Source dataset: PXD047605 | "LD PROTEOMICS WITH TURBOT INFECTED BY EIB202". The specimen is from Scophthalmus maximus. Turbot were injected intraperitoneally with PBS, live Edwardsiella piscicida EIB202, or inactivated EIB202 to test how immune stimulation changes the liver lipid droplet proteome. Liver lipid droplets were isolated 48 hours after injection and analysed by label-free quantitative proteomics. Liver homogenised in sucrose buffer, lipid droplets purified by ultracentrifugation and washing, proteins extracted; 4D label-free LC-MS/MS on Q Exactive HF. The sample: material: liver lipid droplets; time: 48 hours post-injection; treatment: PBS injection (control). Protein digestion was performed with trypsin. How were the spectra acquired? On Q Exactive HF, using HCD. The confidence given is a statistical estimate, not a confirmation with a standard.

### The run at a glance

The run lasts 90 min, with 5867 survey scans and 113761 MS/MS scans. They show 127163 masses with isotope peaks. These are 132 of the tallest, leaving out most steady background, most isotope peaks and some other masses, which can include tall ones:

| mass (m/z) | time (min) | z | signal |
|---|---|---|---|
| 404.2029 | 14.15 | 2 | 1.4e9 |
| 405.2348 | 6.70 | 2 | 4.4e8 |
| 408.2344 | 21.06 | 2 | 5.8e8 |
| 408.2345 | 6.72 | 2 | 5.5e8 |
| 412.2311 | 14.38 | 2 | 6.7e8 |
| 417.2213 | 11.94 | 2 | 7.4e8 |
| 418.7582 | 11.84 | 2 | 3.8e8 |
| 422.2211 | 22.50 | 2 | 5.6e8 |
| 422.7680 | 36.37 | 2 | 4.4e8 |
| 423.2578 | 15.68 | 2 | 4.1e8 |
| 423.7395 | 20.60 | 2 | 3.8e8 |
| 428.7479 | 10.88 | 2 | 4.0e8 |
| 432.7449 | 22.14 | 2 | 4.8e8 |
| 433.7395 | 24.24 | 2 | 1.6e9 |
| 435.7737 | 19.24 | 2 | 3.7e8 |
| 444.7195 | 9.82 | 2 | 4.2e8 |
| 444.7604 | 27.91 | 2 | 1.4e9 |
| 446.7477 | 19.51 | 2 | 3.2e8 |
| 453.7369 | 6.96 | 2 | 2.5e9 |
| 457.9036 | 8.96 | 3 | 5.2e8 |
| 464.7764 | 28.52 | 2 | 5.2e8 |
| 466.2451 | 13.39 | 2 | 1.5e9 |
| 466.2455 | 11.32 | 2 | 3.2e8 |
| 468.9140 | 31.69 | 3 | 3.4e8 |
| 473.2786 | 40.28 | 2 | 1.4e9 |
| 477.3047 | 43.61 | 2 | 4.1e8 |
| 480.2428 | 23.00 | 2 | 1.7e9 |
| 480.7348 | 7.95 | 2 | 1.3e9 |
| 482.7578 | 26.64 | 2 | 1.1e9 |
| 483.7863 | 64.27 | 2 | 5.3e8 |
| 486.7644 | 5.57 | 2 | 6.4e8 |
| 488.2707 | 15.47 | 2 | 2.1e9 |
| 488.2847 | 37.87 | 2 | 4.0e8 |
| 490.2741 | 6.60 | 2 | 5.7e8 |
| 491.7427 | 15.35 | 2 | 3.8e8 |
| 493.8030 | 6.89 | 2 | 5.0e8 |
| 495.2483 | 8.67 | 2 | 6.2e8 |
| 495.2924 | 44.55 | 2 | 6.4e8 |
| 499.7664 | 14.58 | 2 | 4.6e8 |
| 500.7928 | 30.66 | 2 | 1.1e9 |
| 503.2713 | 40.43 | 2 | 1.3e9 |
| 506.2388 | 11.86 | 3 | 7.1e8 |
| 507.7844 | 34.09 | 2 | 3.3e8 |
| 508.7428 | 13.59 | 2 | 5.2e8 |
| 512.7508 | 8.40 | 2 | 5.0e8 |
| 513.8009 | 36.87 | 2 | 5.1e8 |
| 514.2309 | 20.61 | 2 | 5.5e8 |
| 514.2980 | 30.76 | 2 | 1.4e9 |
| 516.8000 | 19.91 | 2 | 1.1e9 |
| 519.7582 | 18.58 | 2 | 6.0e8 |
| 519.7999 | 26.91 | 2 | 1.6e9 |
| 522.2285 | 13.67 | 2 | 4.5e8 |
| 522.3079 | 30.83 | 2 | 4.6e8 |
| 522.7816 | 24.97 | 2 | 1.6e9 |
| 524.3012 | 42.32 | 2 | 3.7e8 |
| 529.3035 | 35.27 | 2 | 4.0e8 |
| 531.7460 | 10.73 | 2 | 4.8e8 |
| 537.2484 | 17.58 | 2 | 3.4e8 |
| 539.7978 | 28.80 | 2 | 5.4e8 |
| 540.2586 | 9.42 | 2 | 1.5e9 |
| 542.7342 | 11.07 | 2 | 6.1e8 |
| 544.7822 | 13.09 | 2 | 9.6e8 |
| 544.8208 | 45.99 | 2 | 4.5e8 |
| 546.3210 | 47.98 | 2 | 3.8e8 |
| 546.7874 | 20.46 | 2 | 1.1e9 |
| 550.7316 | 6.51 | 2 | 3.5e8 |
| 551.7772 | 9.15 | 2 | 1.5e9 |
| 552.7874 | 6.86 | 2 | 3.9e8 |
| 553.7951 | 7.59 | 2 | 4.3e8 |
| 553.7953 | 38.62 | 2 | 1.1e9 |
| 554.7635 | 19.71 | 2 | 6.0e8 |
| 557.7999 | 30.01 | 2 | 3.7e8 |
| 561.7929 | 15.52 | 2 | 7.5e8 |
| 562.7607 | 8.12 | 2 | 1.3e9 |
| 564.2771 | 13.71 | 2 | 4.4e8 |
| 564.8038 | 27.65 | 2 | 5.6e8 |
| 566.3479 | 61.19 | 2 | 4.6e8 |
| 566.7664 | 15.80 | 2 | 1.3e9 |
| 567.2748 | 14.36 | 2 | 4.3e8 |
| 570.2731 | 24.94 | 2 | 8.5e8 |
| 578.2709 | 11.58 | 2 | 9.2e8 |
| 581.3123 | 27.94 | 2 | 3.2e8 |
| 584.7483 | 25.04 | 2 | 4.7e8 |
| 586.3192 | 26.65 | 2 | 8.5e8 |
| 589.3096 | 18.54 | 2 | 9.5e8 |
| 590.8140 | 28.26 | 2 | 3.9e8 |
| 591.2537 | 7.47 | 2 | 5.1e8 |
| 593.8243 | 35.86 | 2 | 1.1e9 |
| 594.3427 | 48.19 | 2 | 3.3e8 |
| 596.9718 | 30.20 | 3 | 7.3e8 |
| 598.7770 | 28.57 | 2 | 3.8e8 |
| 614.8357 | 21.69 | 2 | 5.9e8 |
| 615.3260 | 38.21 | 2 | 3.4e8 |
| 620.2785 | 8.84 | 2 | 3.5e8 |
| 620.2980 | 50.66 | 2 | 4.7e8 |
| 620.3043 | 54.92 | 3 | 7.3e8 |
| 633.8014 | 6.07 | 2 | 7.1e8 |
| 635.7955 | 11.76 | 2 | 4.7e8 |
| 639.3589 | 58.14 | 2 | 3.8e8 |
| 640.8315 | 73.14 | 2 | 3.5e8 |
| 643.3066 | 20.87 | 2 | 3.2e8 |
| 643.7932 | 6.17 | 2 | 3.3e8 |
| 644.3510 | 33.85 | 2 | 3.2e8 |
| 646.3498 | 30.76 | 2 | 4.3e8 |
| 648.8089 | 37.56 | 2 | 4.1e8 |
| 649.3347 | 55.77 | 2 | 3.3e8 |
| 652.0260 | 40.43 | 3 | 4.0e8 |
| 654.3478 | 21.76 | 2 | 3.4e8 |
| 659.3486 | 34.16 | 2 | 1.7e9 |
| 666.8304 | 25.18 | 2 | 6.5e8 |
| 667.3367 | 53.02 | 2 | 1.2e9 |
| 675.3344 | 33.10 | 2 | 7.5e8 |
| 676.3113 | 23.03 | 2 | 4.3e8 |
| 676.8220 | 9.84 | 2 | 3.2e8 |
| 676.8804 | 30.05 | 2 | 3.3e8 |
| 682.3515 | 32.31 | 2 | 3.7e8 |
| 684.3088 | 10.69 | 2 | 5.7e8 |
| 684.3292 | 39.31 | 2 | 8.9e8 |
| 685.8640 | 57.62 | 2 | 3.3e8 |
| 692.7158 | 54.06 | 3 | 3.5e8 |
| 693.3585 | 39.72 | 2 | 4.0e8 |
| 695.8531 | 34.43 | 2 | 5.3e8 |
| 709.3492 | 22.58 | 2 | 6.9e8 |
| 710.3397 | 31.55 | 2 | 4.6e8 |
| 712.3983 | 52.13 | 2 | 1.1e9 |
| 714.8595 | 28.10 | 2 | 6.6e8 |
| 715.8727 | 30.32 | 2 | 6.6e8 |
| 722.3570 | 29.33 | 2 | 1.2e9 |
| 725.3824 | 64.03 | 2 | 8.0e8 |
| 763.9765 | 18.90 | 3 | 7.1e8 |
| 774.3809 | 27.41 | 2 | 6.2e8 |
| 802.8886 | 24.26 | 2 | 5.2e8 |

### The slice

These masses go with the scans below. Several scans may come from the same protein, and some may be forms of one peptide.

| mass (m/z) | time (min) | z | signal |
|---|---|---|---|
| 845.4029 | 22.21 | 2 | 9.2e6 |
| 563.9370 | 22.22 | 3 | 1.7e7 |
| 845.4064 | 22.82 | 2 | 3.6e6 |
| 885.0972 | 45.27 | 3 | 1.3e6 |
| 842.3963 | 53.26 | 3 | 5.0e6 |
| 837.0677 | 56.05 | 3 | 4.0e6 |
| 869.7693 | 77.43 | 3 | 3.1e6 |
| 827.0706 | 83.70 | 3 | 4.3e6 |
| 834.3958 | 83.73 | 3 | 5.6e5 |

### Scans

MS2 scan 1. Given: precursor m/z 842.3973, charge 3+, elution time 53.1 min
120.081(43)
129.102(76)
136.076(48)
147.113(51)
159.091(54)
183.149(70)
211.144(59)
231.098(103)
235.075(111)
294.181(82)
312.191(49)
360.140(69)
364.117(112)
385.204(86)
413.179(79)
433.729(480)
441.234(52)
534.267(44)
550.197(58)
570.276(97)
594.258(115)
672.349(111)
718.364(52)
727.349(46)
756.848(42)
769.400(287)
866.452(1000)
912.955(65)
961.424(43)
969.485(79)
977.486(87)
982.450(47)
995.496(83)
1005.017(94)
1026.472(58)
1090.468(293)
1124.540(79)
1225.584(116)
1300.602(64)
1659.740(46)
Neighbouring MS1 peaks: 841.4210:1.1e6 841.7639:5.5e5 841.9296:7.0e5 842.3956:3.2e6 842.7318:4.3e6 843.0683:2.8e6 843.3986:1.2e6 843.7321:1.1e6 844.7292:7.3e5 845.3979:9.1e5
Assigned peaks:
147.113,y1 +K
672.349,y5
769.400,y6 +P
385.204,y6(2+)
866.452,y7 +P
433.729,y7(2+)
995.496,y8 +E
1124.540,y9 +E
1225.584,y10 +T
718.364,y12(2+) +PL
235.075,b2 +M(+15.99)S
364.117,b3 +E
550.197,b4 +W
961.424,b7 +KPW
1090.468,b8 +E
594.258,b9(2+) +P
1300.602,b10 +L
1659.740,b13 +TEE
129.102,y1-18
977.486,y8-18
1026.472,b8-64
756.848,b12-18(2+)
183.149,internal PL-28
211.144,internal PL
231.098,internal TE
294.181,internal PLT-18
312.191,internal PLT
360.140,internal TEE
413.179,internal PWE
441.234,internal EPLT
534.267,internal PPPNQ
570.276,internal PLTEE
159.091,imm W
Match: M(+15.99)SEWKPWEPLTEEPPPNQWK - confident

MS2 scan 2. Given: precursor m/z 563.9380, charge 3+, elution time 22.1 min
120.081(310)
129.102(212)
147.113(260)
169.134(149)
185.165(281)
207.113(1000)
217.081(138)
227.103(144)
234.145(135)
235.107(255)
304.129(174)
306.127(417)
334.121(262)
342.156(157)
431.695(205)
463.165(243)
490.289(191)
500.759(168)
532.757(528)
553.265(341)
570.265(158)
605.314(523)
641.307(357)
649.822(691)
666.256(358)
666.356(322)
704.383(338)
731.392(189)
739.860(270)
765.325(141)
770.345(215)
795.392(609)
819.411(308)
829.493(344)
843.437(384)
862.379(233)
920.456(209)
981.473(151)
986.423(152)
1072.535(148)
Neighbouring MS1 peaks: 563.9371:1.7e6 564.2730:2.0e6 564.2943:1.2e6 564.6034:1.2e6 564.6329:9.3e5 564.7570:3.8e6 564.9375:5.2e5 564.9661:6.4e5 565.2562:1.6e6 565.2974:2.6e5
Assigned peaks:
147.113,y1 +K
490.289,y4 +TLE
605.314,y5 +D
704.383,y6 +V
819.411,y7 +D
920.456,y8 +T
342.156,b3 +FGH
570.265,b5 +VE
641.307,b6 +A
770.345,b7 +E
986.423,b9 +TD
129.102,y1-18
120.081,imm F
Match: FGHVEAETDVDTLEK - confident
Probable co-eluting peptide: M(+15.99)WELSAM(+15.99)TK, charge 2, m/z 564.76; its peaks: b2 334.121, b3 463.165, y5 553.265, y7 795.392, y8 981.473

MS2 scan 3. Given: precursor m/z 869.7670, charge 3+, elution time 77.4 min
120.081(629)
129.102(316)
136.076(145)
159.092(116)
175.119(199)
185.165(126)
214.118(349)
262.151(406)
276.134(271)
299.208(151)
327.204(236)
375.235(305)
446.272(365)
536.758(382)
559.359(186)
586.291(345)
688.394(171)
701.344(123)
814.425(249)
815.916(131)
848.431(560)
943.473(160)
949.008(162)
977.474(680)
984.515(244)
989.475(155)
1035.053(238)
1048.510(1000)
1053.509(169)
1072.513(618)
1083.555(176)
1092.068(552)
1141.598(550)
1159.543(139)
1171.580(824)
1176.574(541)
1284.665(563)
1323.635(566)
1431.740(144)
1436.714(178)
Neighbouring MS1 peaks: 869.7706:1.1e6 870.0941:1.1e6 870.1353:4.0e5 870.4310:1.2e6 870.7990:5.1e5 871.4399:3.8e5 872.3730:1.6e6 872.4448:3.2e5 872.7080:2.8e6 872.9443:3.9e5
Assigned peaks:
175.119,y1 +R
262.151,y2 +S
375.235,y3 +L
446.272,y4 +A
559.359,y5 +L
688.394,y6 +E
848.431,y7 +C(+57.02)
977.474,y8 +E
1048.510,y9 +A
1176.574,y10 +Q
1323.635,y11 +F
1436.714,y12 +I
701.344,b6
814.425,b7 +I
943.473,b8 +E
1072.513,b9 +E
536.758,b9(2+)
1171.580,b10 +V
586.291,b10(2+)
1284.665,b11 +I
1431.740,b12 +F
815.916,b14(2+) +QA
1159.543,y10-17
276.134,internal FQ
120.081,imm F
Match: KINC(+57.02)GQIEEVIFQAEC(+57.02)ELALSR - confident

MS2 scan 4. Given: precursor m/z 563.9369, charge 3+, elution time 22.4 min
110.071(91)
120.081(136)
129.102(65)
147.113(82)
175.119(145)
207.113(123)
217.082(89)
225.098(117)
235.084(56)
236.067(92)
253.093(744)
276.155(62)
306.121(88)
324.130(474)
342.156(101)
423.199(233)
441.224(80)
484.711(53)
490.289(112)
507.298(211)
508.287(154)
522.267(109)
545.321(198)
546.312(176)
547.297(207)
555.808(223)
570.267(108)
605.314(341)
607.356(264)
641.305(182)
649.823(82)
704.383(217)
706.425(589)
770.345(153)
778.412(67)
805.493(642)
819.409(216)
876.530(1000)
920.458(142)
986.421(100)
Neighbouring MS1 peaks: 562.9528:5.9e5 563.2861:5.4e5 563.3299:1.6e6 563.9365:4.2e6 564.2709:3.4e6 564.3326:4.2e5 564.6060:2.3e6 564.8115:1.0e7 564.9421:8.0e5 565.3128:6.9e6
Same precursor as scan 2 and at about the same time. Recurring here: that scan's b7, b9, y1, y4, y5, y6, y7 and y8.
Assigned peaks:
147.113,y1 +K
276.155,y2 +E
490.289,y4 +TL
605.314,y5 +D
704.383,y6 +V
819.409,y7 +D
920.458,y8 +T
342.156,b3 +FGH
441.224,b4 +V
570.267,b5 +E
641.305,b6 +A
770.345,b7 +E
986.421,b9 +TD
129.102,y1-18
484.711,b9-18(2+)
110.071,imm H
120.081,imm F
Match: FGHVEAETDVDTLEK - confident
Probable co-eluting peptide: DHAVVVGIYR, charge 2, m/z 564.81; its peaks: y1 175.119, b2 253.093, b3 324.130, b4 423.199, y4 508.287, b5 522.267, y5 607.356, y6 706.425, y7 805.493, y8 876.530

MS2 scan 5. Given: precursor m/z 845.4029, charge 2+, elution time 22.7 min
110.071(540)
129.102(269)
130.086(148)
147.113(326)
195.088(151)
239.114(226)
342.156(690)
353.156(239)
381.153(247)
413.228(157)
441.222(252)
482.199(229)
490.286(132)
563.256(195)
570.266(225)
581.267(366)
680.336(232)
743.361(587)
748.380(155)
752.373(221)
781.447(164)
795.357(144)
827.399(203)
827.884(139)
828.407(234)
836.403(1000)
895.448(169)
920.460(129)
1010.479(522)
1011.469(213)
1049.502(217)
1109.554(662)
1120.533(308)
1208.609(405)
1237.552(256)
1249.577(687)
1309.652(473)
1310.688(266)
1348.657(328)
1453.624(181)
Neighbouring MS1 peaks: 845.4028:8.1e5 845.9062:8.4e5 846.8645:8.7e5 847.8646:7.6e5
The same neutral mass as scan 2, in a different charge state. Recurring here: scan 2's b3, b5, y1, y4 and y8.
Assigned peaks:
147.113,y1 +K
490.286,y4 +TLE
920.460,y8
1049.502,y9 +E
1120.533,y10 +A
1249.577,y11 +E
1348.657,y12 +V
743.361,y13(2+) +H
342.156,b3 +FGH
441.222,b4 +V
570.266,b5 +E
129.102,y1-18
130.086,y1-17
413.228,a4
836.403,prec-18(2+)
195.088,internal GH
110.071,imm H
Match: FGHVEAETDVDTLEK - confident
Probable co-eluting peptide: GEGHTVVDFSEQGSLK, charge 2, m/z 845.41; its peaks: b4 381.153, b5 482.199, b6 581.267, b7 680.336, y7 748.380, y8 895.448, y9 1010.479, y10 1109.554, y11 1208.609

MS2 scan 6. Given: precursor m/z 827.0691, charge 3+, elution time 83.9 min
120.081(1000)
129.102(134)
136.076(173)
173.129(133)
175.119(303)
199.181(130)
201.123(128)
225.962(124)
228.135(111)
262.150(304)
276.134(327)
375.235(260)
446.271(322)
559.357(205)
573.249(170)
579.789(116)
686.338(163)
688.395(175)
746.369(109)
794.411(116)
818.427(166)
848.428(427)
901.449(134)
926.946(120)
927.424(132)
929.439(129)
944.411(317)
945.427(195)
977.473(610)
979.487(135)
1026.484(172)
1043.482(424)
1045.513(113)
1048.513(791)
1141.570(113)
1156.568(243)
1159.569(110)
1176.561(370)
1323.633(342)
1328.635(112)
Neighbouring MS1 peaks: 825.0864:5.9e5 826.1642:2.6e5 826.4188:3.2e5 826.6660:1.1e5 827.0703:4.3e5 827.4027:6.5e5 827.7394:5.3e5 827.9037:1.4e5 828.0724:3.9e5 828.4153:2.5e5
Compared with scan 3, this peptide measures about 128.09 Da lighter. Recurring here: scan 3's y4, y5, y6, y7, y8, y9, y10 and y11. Moved by the same mass: scan 3's b6 to 573.249 (b5 here), b7 to 686.338 (b6 here), b9 to 944.411 (b8 here), b10 to 1043.482 (b9 here), b11 to 1156.568 (b10 here).
Assigned peaks:
175.119,y1 +R
262.150,y2 +S
375.235,y3 +L
446.271,y4 +A
559.357,y5 +L
688.395,y6 +E
848.428,y7 +C(+57.02)
977.473,y8 +E
1048.513,y9 +A
1176.561,y10 +Q
1323.633,y11 +F
228.135,b2 +IN
573.249,b5 +C(+57.02)GQ
686.338,b6 +I
944.411,b8 +EE
1043.482,b9 +V
1156.568,b10 +I
579.789,y10-18(2+)
173.129,internal LS-28
201.123,internal LS
276.134,internal FQ
120.081,imm F
Match: INC(+57.02)GQIEEVIFQAEC(+57.02)ELALSR - confident

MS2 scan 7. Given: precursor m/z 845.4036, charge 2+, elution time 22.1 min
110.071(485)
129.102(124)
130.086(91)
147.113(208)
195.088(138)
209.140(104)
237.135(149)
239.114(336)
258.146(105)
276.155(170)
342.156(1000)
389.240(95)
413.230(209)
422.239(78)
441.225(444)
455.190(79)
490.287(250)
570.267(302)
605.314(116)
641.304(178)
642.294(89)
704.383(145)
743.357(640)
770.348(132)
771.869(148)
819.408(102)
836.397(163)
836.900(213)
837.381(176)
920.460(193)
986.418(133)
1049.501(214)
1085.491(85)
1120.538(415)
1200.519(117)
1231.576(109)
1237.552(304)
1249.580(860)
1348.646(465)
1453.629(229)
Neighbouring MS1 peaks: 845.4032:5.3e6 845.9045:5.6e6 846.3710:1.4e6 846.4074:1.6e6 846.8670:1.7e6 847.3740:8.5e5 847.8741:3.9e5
Same neutral mass as scan 2, in a different charge state and at about the same time. The peaks in common include that scan's b7, b9, y1, y4, y5, y6, y7 and y8.
Assigned peaks:
147.113,y1 +K
276.155,y2 +E
389.240,y3 +L
490.287,y4 +T
605.314,y5 +D
704.383,y6 +V
819.408,y7 +D
920.460,y8 +T
1049.501,y9 +E
1120.538,y10 +A
1249.580,y11 +E
1348.646,y12 +V
743.357,y13(2+) +H
771.869,y14(2+) +G
342.156,b3 +FGH
441.225,b4 +V
570.267,b5 +E
641.304,b6 +A
770.348,b7 +E
986.418,b9 +TD
1085.491,b10 +V
1200.519,b11 +D
129.102,y1-18
130.086,y1-17
258.146,y2-18
1231.576,y11-18
413.230,a4
836.397,prec-18(2+)
195.088,internal GH
209.140,internal HV-28
237.135,internal HV
110.071,imm H
836.900,prec-18(2+) 13C
Match: FGHVEAETDVDTLEK - confident
Probable co-eluting peptide: THSEPYYNYDGAFK, charge 2, m/z 846.37; its peaks: b2 239.114, y4 422.239, b4 455.190, y10 1237.552, y12 1453.629

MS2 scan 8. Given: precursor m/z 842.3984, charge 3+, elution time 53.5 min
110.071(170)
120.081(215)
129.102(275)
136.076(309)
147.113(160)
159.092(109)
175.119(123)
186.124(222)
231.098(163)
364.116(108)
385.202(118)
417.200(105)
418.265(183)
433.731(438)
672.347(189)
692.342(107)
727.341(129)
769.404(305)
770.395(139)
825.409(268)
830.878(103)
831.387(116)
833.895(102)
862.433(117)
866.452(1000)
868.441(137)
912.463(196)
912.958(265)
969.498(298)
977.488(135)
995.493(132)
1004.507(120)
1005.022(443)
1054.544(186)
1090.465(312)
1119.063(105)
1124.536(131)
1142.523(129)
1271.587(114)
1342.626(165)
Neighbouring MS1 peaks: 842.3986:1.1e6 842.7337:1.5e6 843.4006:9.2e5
Same precursor as scan 1 and at about the same time. Shared peaks include that scan's y1, y5, y6, y6(2+), y7, y7(2+), y8 and y9.
Assigned peaks:
147.113,y1 +K
672.347,y5
769.404,y6 +P
385.202,y6(2+)
866.452,y7 +P
433.731,y7(2+)
995.493,y8 +E
1124.536,y9 +E
364.116,b3 +M(+15.99)SE
1090.465,b8
129.102,y1-18
977.488,y8-18
159.092,imm W
Match: M(+15.99)SEWKPWEPLTEEPPPNQWK - fairly confident

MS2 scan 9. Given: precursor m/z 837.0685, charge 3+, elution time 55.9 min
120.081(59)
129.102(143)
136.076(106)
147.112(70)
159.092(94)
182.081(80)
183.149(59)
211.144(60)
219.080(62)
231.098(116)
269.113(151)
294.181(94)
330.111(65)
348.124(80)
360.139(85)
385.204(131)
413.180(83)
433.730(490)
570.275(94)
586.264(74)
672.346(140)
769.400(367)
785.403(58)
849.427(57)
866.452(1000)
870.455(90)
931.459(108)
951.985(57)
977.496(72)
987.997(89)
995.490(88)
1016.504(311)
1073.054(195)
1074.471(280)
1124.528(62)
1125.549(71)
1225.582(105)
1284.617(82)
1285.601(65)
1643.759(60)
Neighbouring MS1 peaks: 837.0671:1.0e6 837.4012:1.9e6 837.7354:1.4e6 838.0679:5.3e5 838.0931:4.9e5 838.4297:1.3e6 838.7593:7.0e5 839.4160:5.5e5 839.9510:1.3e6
Relative to scan 1, this peptide measures about 15.99 Da lighter. Shared peaks include scan 1's y5, y6, y6(2+), y7, y7(2+), y8, y9 and y10. Shifted by that mass, divided by the ion's charge: that scan's b3 to 348.124, b8 to 1074.471, b9(2+) to 586.264, b10 to 1284.617, b13 to 1643.759.
Assigned peaks:
147.112,y1 +K
672.346,y5
769.400,y6 +P
385.204,y6(2+)
866.452,y7 +P
433.730,y7(2+)
995.490,y8 +E
1124.528,y9 +E
1225.582,y10 +T
219.080,b2 +MS
348.124,b3 +E
1074.471,b8
586.264,b9(2+) +P
1284.617,b10 +L
1643.759,b13 +TEE
129.102,y1-18
849.427,y7-17
977.496,y8-18
330.111,b3-18
183.149,internal PL-28
211.144,internal PL
231.098,internal TE
360.139,internal TEE
413.180,internal PWE
570.275,internal PLTEE
159.092,imm W
Match: MSEWKPWEPLTEEPPPNQWK - confident

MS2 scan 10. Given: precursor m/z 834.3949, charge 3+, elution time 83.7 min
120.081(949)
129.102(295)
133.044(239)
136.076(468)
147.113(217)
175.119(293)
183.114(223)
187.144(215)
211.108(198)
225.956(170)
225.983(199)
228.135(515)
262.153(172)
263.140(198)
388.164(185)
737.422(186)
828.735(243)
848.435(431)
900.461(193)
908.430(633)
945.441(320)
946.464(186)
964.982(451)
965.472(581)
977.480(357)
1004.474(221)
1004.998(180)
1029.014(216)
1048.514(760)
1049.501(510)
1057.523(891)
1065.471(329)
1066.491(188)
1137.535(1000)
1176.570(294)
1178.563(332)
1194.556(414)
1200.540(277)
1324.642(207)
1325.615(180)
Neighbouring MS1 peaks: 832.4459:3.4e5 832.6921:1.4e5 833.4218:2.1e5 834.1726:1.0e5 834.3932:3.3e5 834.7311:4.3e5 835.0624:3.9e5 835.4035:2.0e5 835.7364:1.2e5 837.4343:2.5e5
Compared with scan 6, the neutral mass is about 21.98 Da heavier. The peaks in common include that scan's b2, y1, y2, y7, y8, y9 and y10. Moved by the same mass: that scan's b9 to 1065.471, b10 to 1178.563.
Assigned peaks:
175.119,y1 +R
262.153,y2 +S
848.435,y7
977.480,y8 +E
1048.514,y9 +A
1176.570,y10 +Q
908.430,y15(2+)
964.982,y16(2+) +I
1029.014,y17(2+) +Q
1057.523,y18(2+) +G
1137.535,y19(2+) +C(+57.02)
1194.556,y20(2+) +N
228.135,b2 +IN
388.164,b3 +C(+57.02)
1065.471,b9
1178.563,b10 +I
1325.615,b11 +F
211.108,b2-17
828.735,prec-17(3+)
120.081,imm F
133.044,imm C(cam)
Match: INC(+57.02)GQIEEVIFQAEC(+57.02)ELALSR and a sodium ion in place of a proton (+21.982 Da), position not fixed by the fragments - fairly confident

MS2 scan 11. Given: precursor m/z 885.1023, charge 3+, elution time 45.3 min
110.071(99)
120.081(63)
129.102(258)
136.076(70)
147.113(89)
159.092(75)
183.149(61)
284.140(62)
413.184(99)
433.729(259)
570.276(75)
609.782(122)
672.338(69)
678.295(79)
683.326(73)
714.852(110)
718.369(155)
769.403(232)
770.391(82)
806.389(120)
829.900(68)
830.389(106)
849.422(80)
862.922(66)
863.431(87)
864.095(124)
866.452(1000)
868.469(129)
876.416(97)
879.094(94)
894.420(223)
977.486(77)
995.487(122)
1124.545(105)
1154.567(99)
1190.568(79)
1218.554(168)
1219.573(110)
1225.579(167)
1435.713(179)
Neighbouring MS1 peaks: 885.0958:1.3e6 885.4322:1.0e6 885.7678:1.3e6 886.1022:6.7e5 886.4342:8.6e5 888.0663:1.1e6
Relative to scan 8, this peptide measures about 128.11 Da heavier. The peaks in common include that scan's y1, y5, y6, y7, y7(2+), y8 and y9. Shifted by that mass: scan 8's b8 to 1218.554 (b9 here).
Assigned peaks:
147.113,y1 +K
672.338,y5
769.403,y6 +P
866.452,y7 +P
433.729,y7(2+)
995.487,y8 +E
1124.545,y9 +E
1225.579,y10 +T
1435.713,y12 +PL
718.369,y12(2+)
678.295,b5
806.389,b6 +K
1218.554,b9 +PWE
609.782,b9(2+)
714.852,b11(2+) +PL
829.900,b13(2+) +TE
894.420,b14(2+) +E
129.102,y1-18
849.422,y7-17
977.486,y8-18
1154.567,b9-64
1190.568,a9
879.094,prec-18(3+)
284.140,internal PW
413.184,internal PWE
570.276,internal PLTEE
159.092,imm W
Match: KM(+15.99)SEWKPWEPLTEEPPPNQWK - fairly confident

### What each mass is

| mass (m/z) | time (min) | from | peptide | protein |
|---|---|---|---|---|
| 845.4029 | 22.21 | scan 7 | FGHVEAETDVDTLEK | NADH dehydrogenase [ubiquinone] 1 alpha subcomplex subunit 5 (A0A2U9B276) |
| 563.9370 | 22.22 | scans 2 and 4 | FGHVEAETDVDTLEK | NADH dehydrogenase [ubiquinone] 1 alpha subcomplex subunit 5 (A0A2U9B276) |
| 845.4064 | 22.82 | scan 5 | FGHVEAETDVDTLEK | NADH dehydrogenase [ubiquinone] 1 alpha subcomplex subunit 5 (A0A2U9B276) |
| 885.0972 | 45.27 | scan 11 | KM(+15.99)SEWKPWEPLTEEPPPNQWK | NADH dehydrogenase [ubiquinone] 1 alpha subcomplex subunit 5 (A0A2U9B276) |
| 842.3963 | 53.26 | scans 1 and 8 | M(+15.99)SEWKPWEPLTEEPPPNQWK | NADH dehydrogenase [ubiquinone] 1 alpha subcomplex subunit 5 (A0A2U9B276) |
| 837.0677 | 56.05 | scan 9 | MSEWKPWEPLTEEPPPNQWK | NADH dehydrogenase [ubiquinone] 1 alpha subcomplex subunit 5 (A0A2U9B276) |
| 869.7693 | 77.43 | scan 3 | KINC(+57.02)GQIEEVIFQAEC(+57.02)ELALSR | NADH dehydrogenase [ubiquinone] 1 alpha subcomplex subunit 5 (A0A2U9B276) |
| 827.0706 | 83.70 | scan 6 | INC(+57.02)GQIEEVIFQAEC(+57.02)ELALSR | NADH dehydrogenase [ubiquinone] 1 alpha subcomplex subunit 5 (A0A2U9B276) |
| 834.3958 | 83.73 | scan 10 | INC(+57.02)GQIEEVIFQAEC(+57.02)ELALSR with a sodium ion in place of a proton (+21.982 Da) (unlocalised) | NADH dehydrogenase [ubiquinone] 1 alpha subcomplex subunit 5 (A0A2U9B276) |

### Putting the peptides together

- Scans 1, 2, 3, 4, 5, 6, 7, 8, 9, 10 and 11: 5 peptides of NADH dehydrogenase [ubiquinone] 1 alpha subcomplex subunit 5 (SMAX5B_005486, A0A2U9B276). These scans cover residues 116-173 of its 176 residues.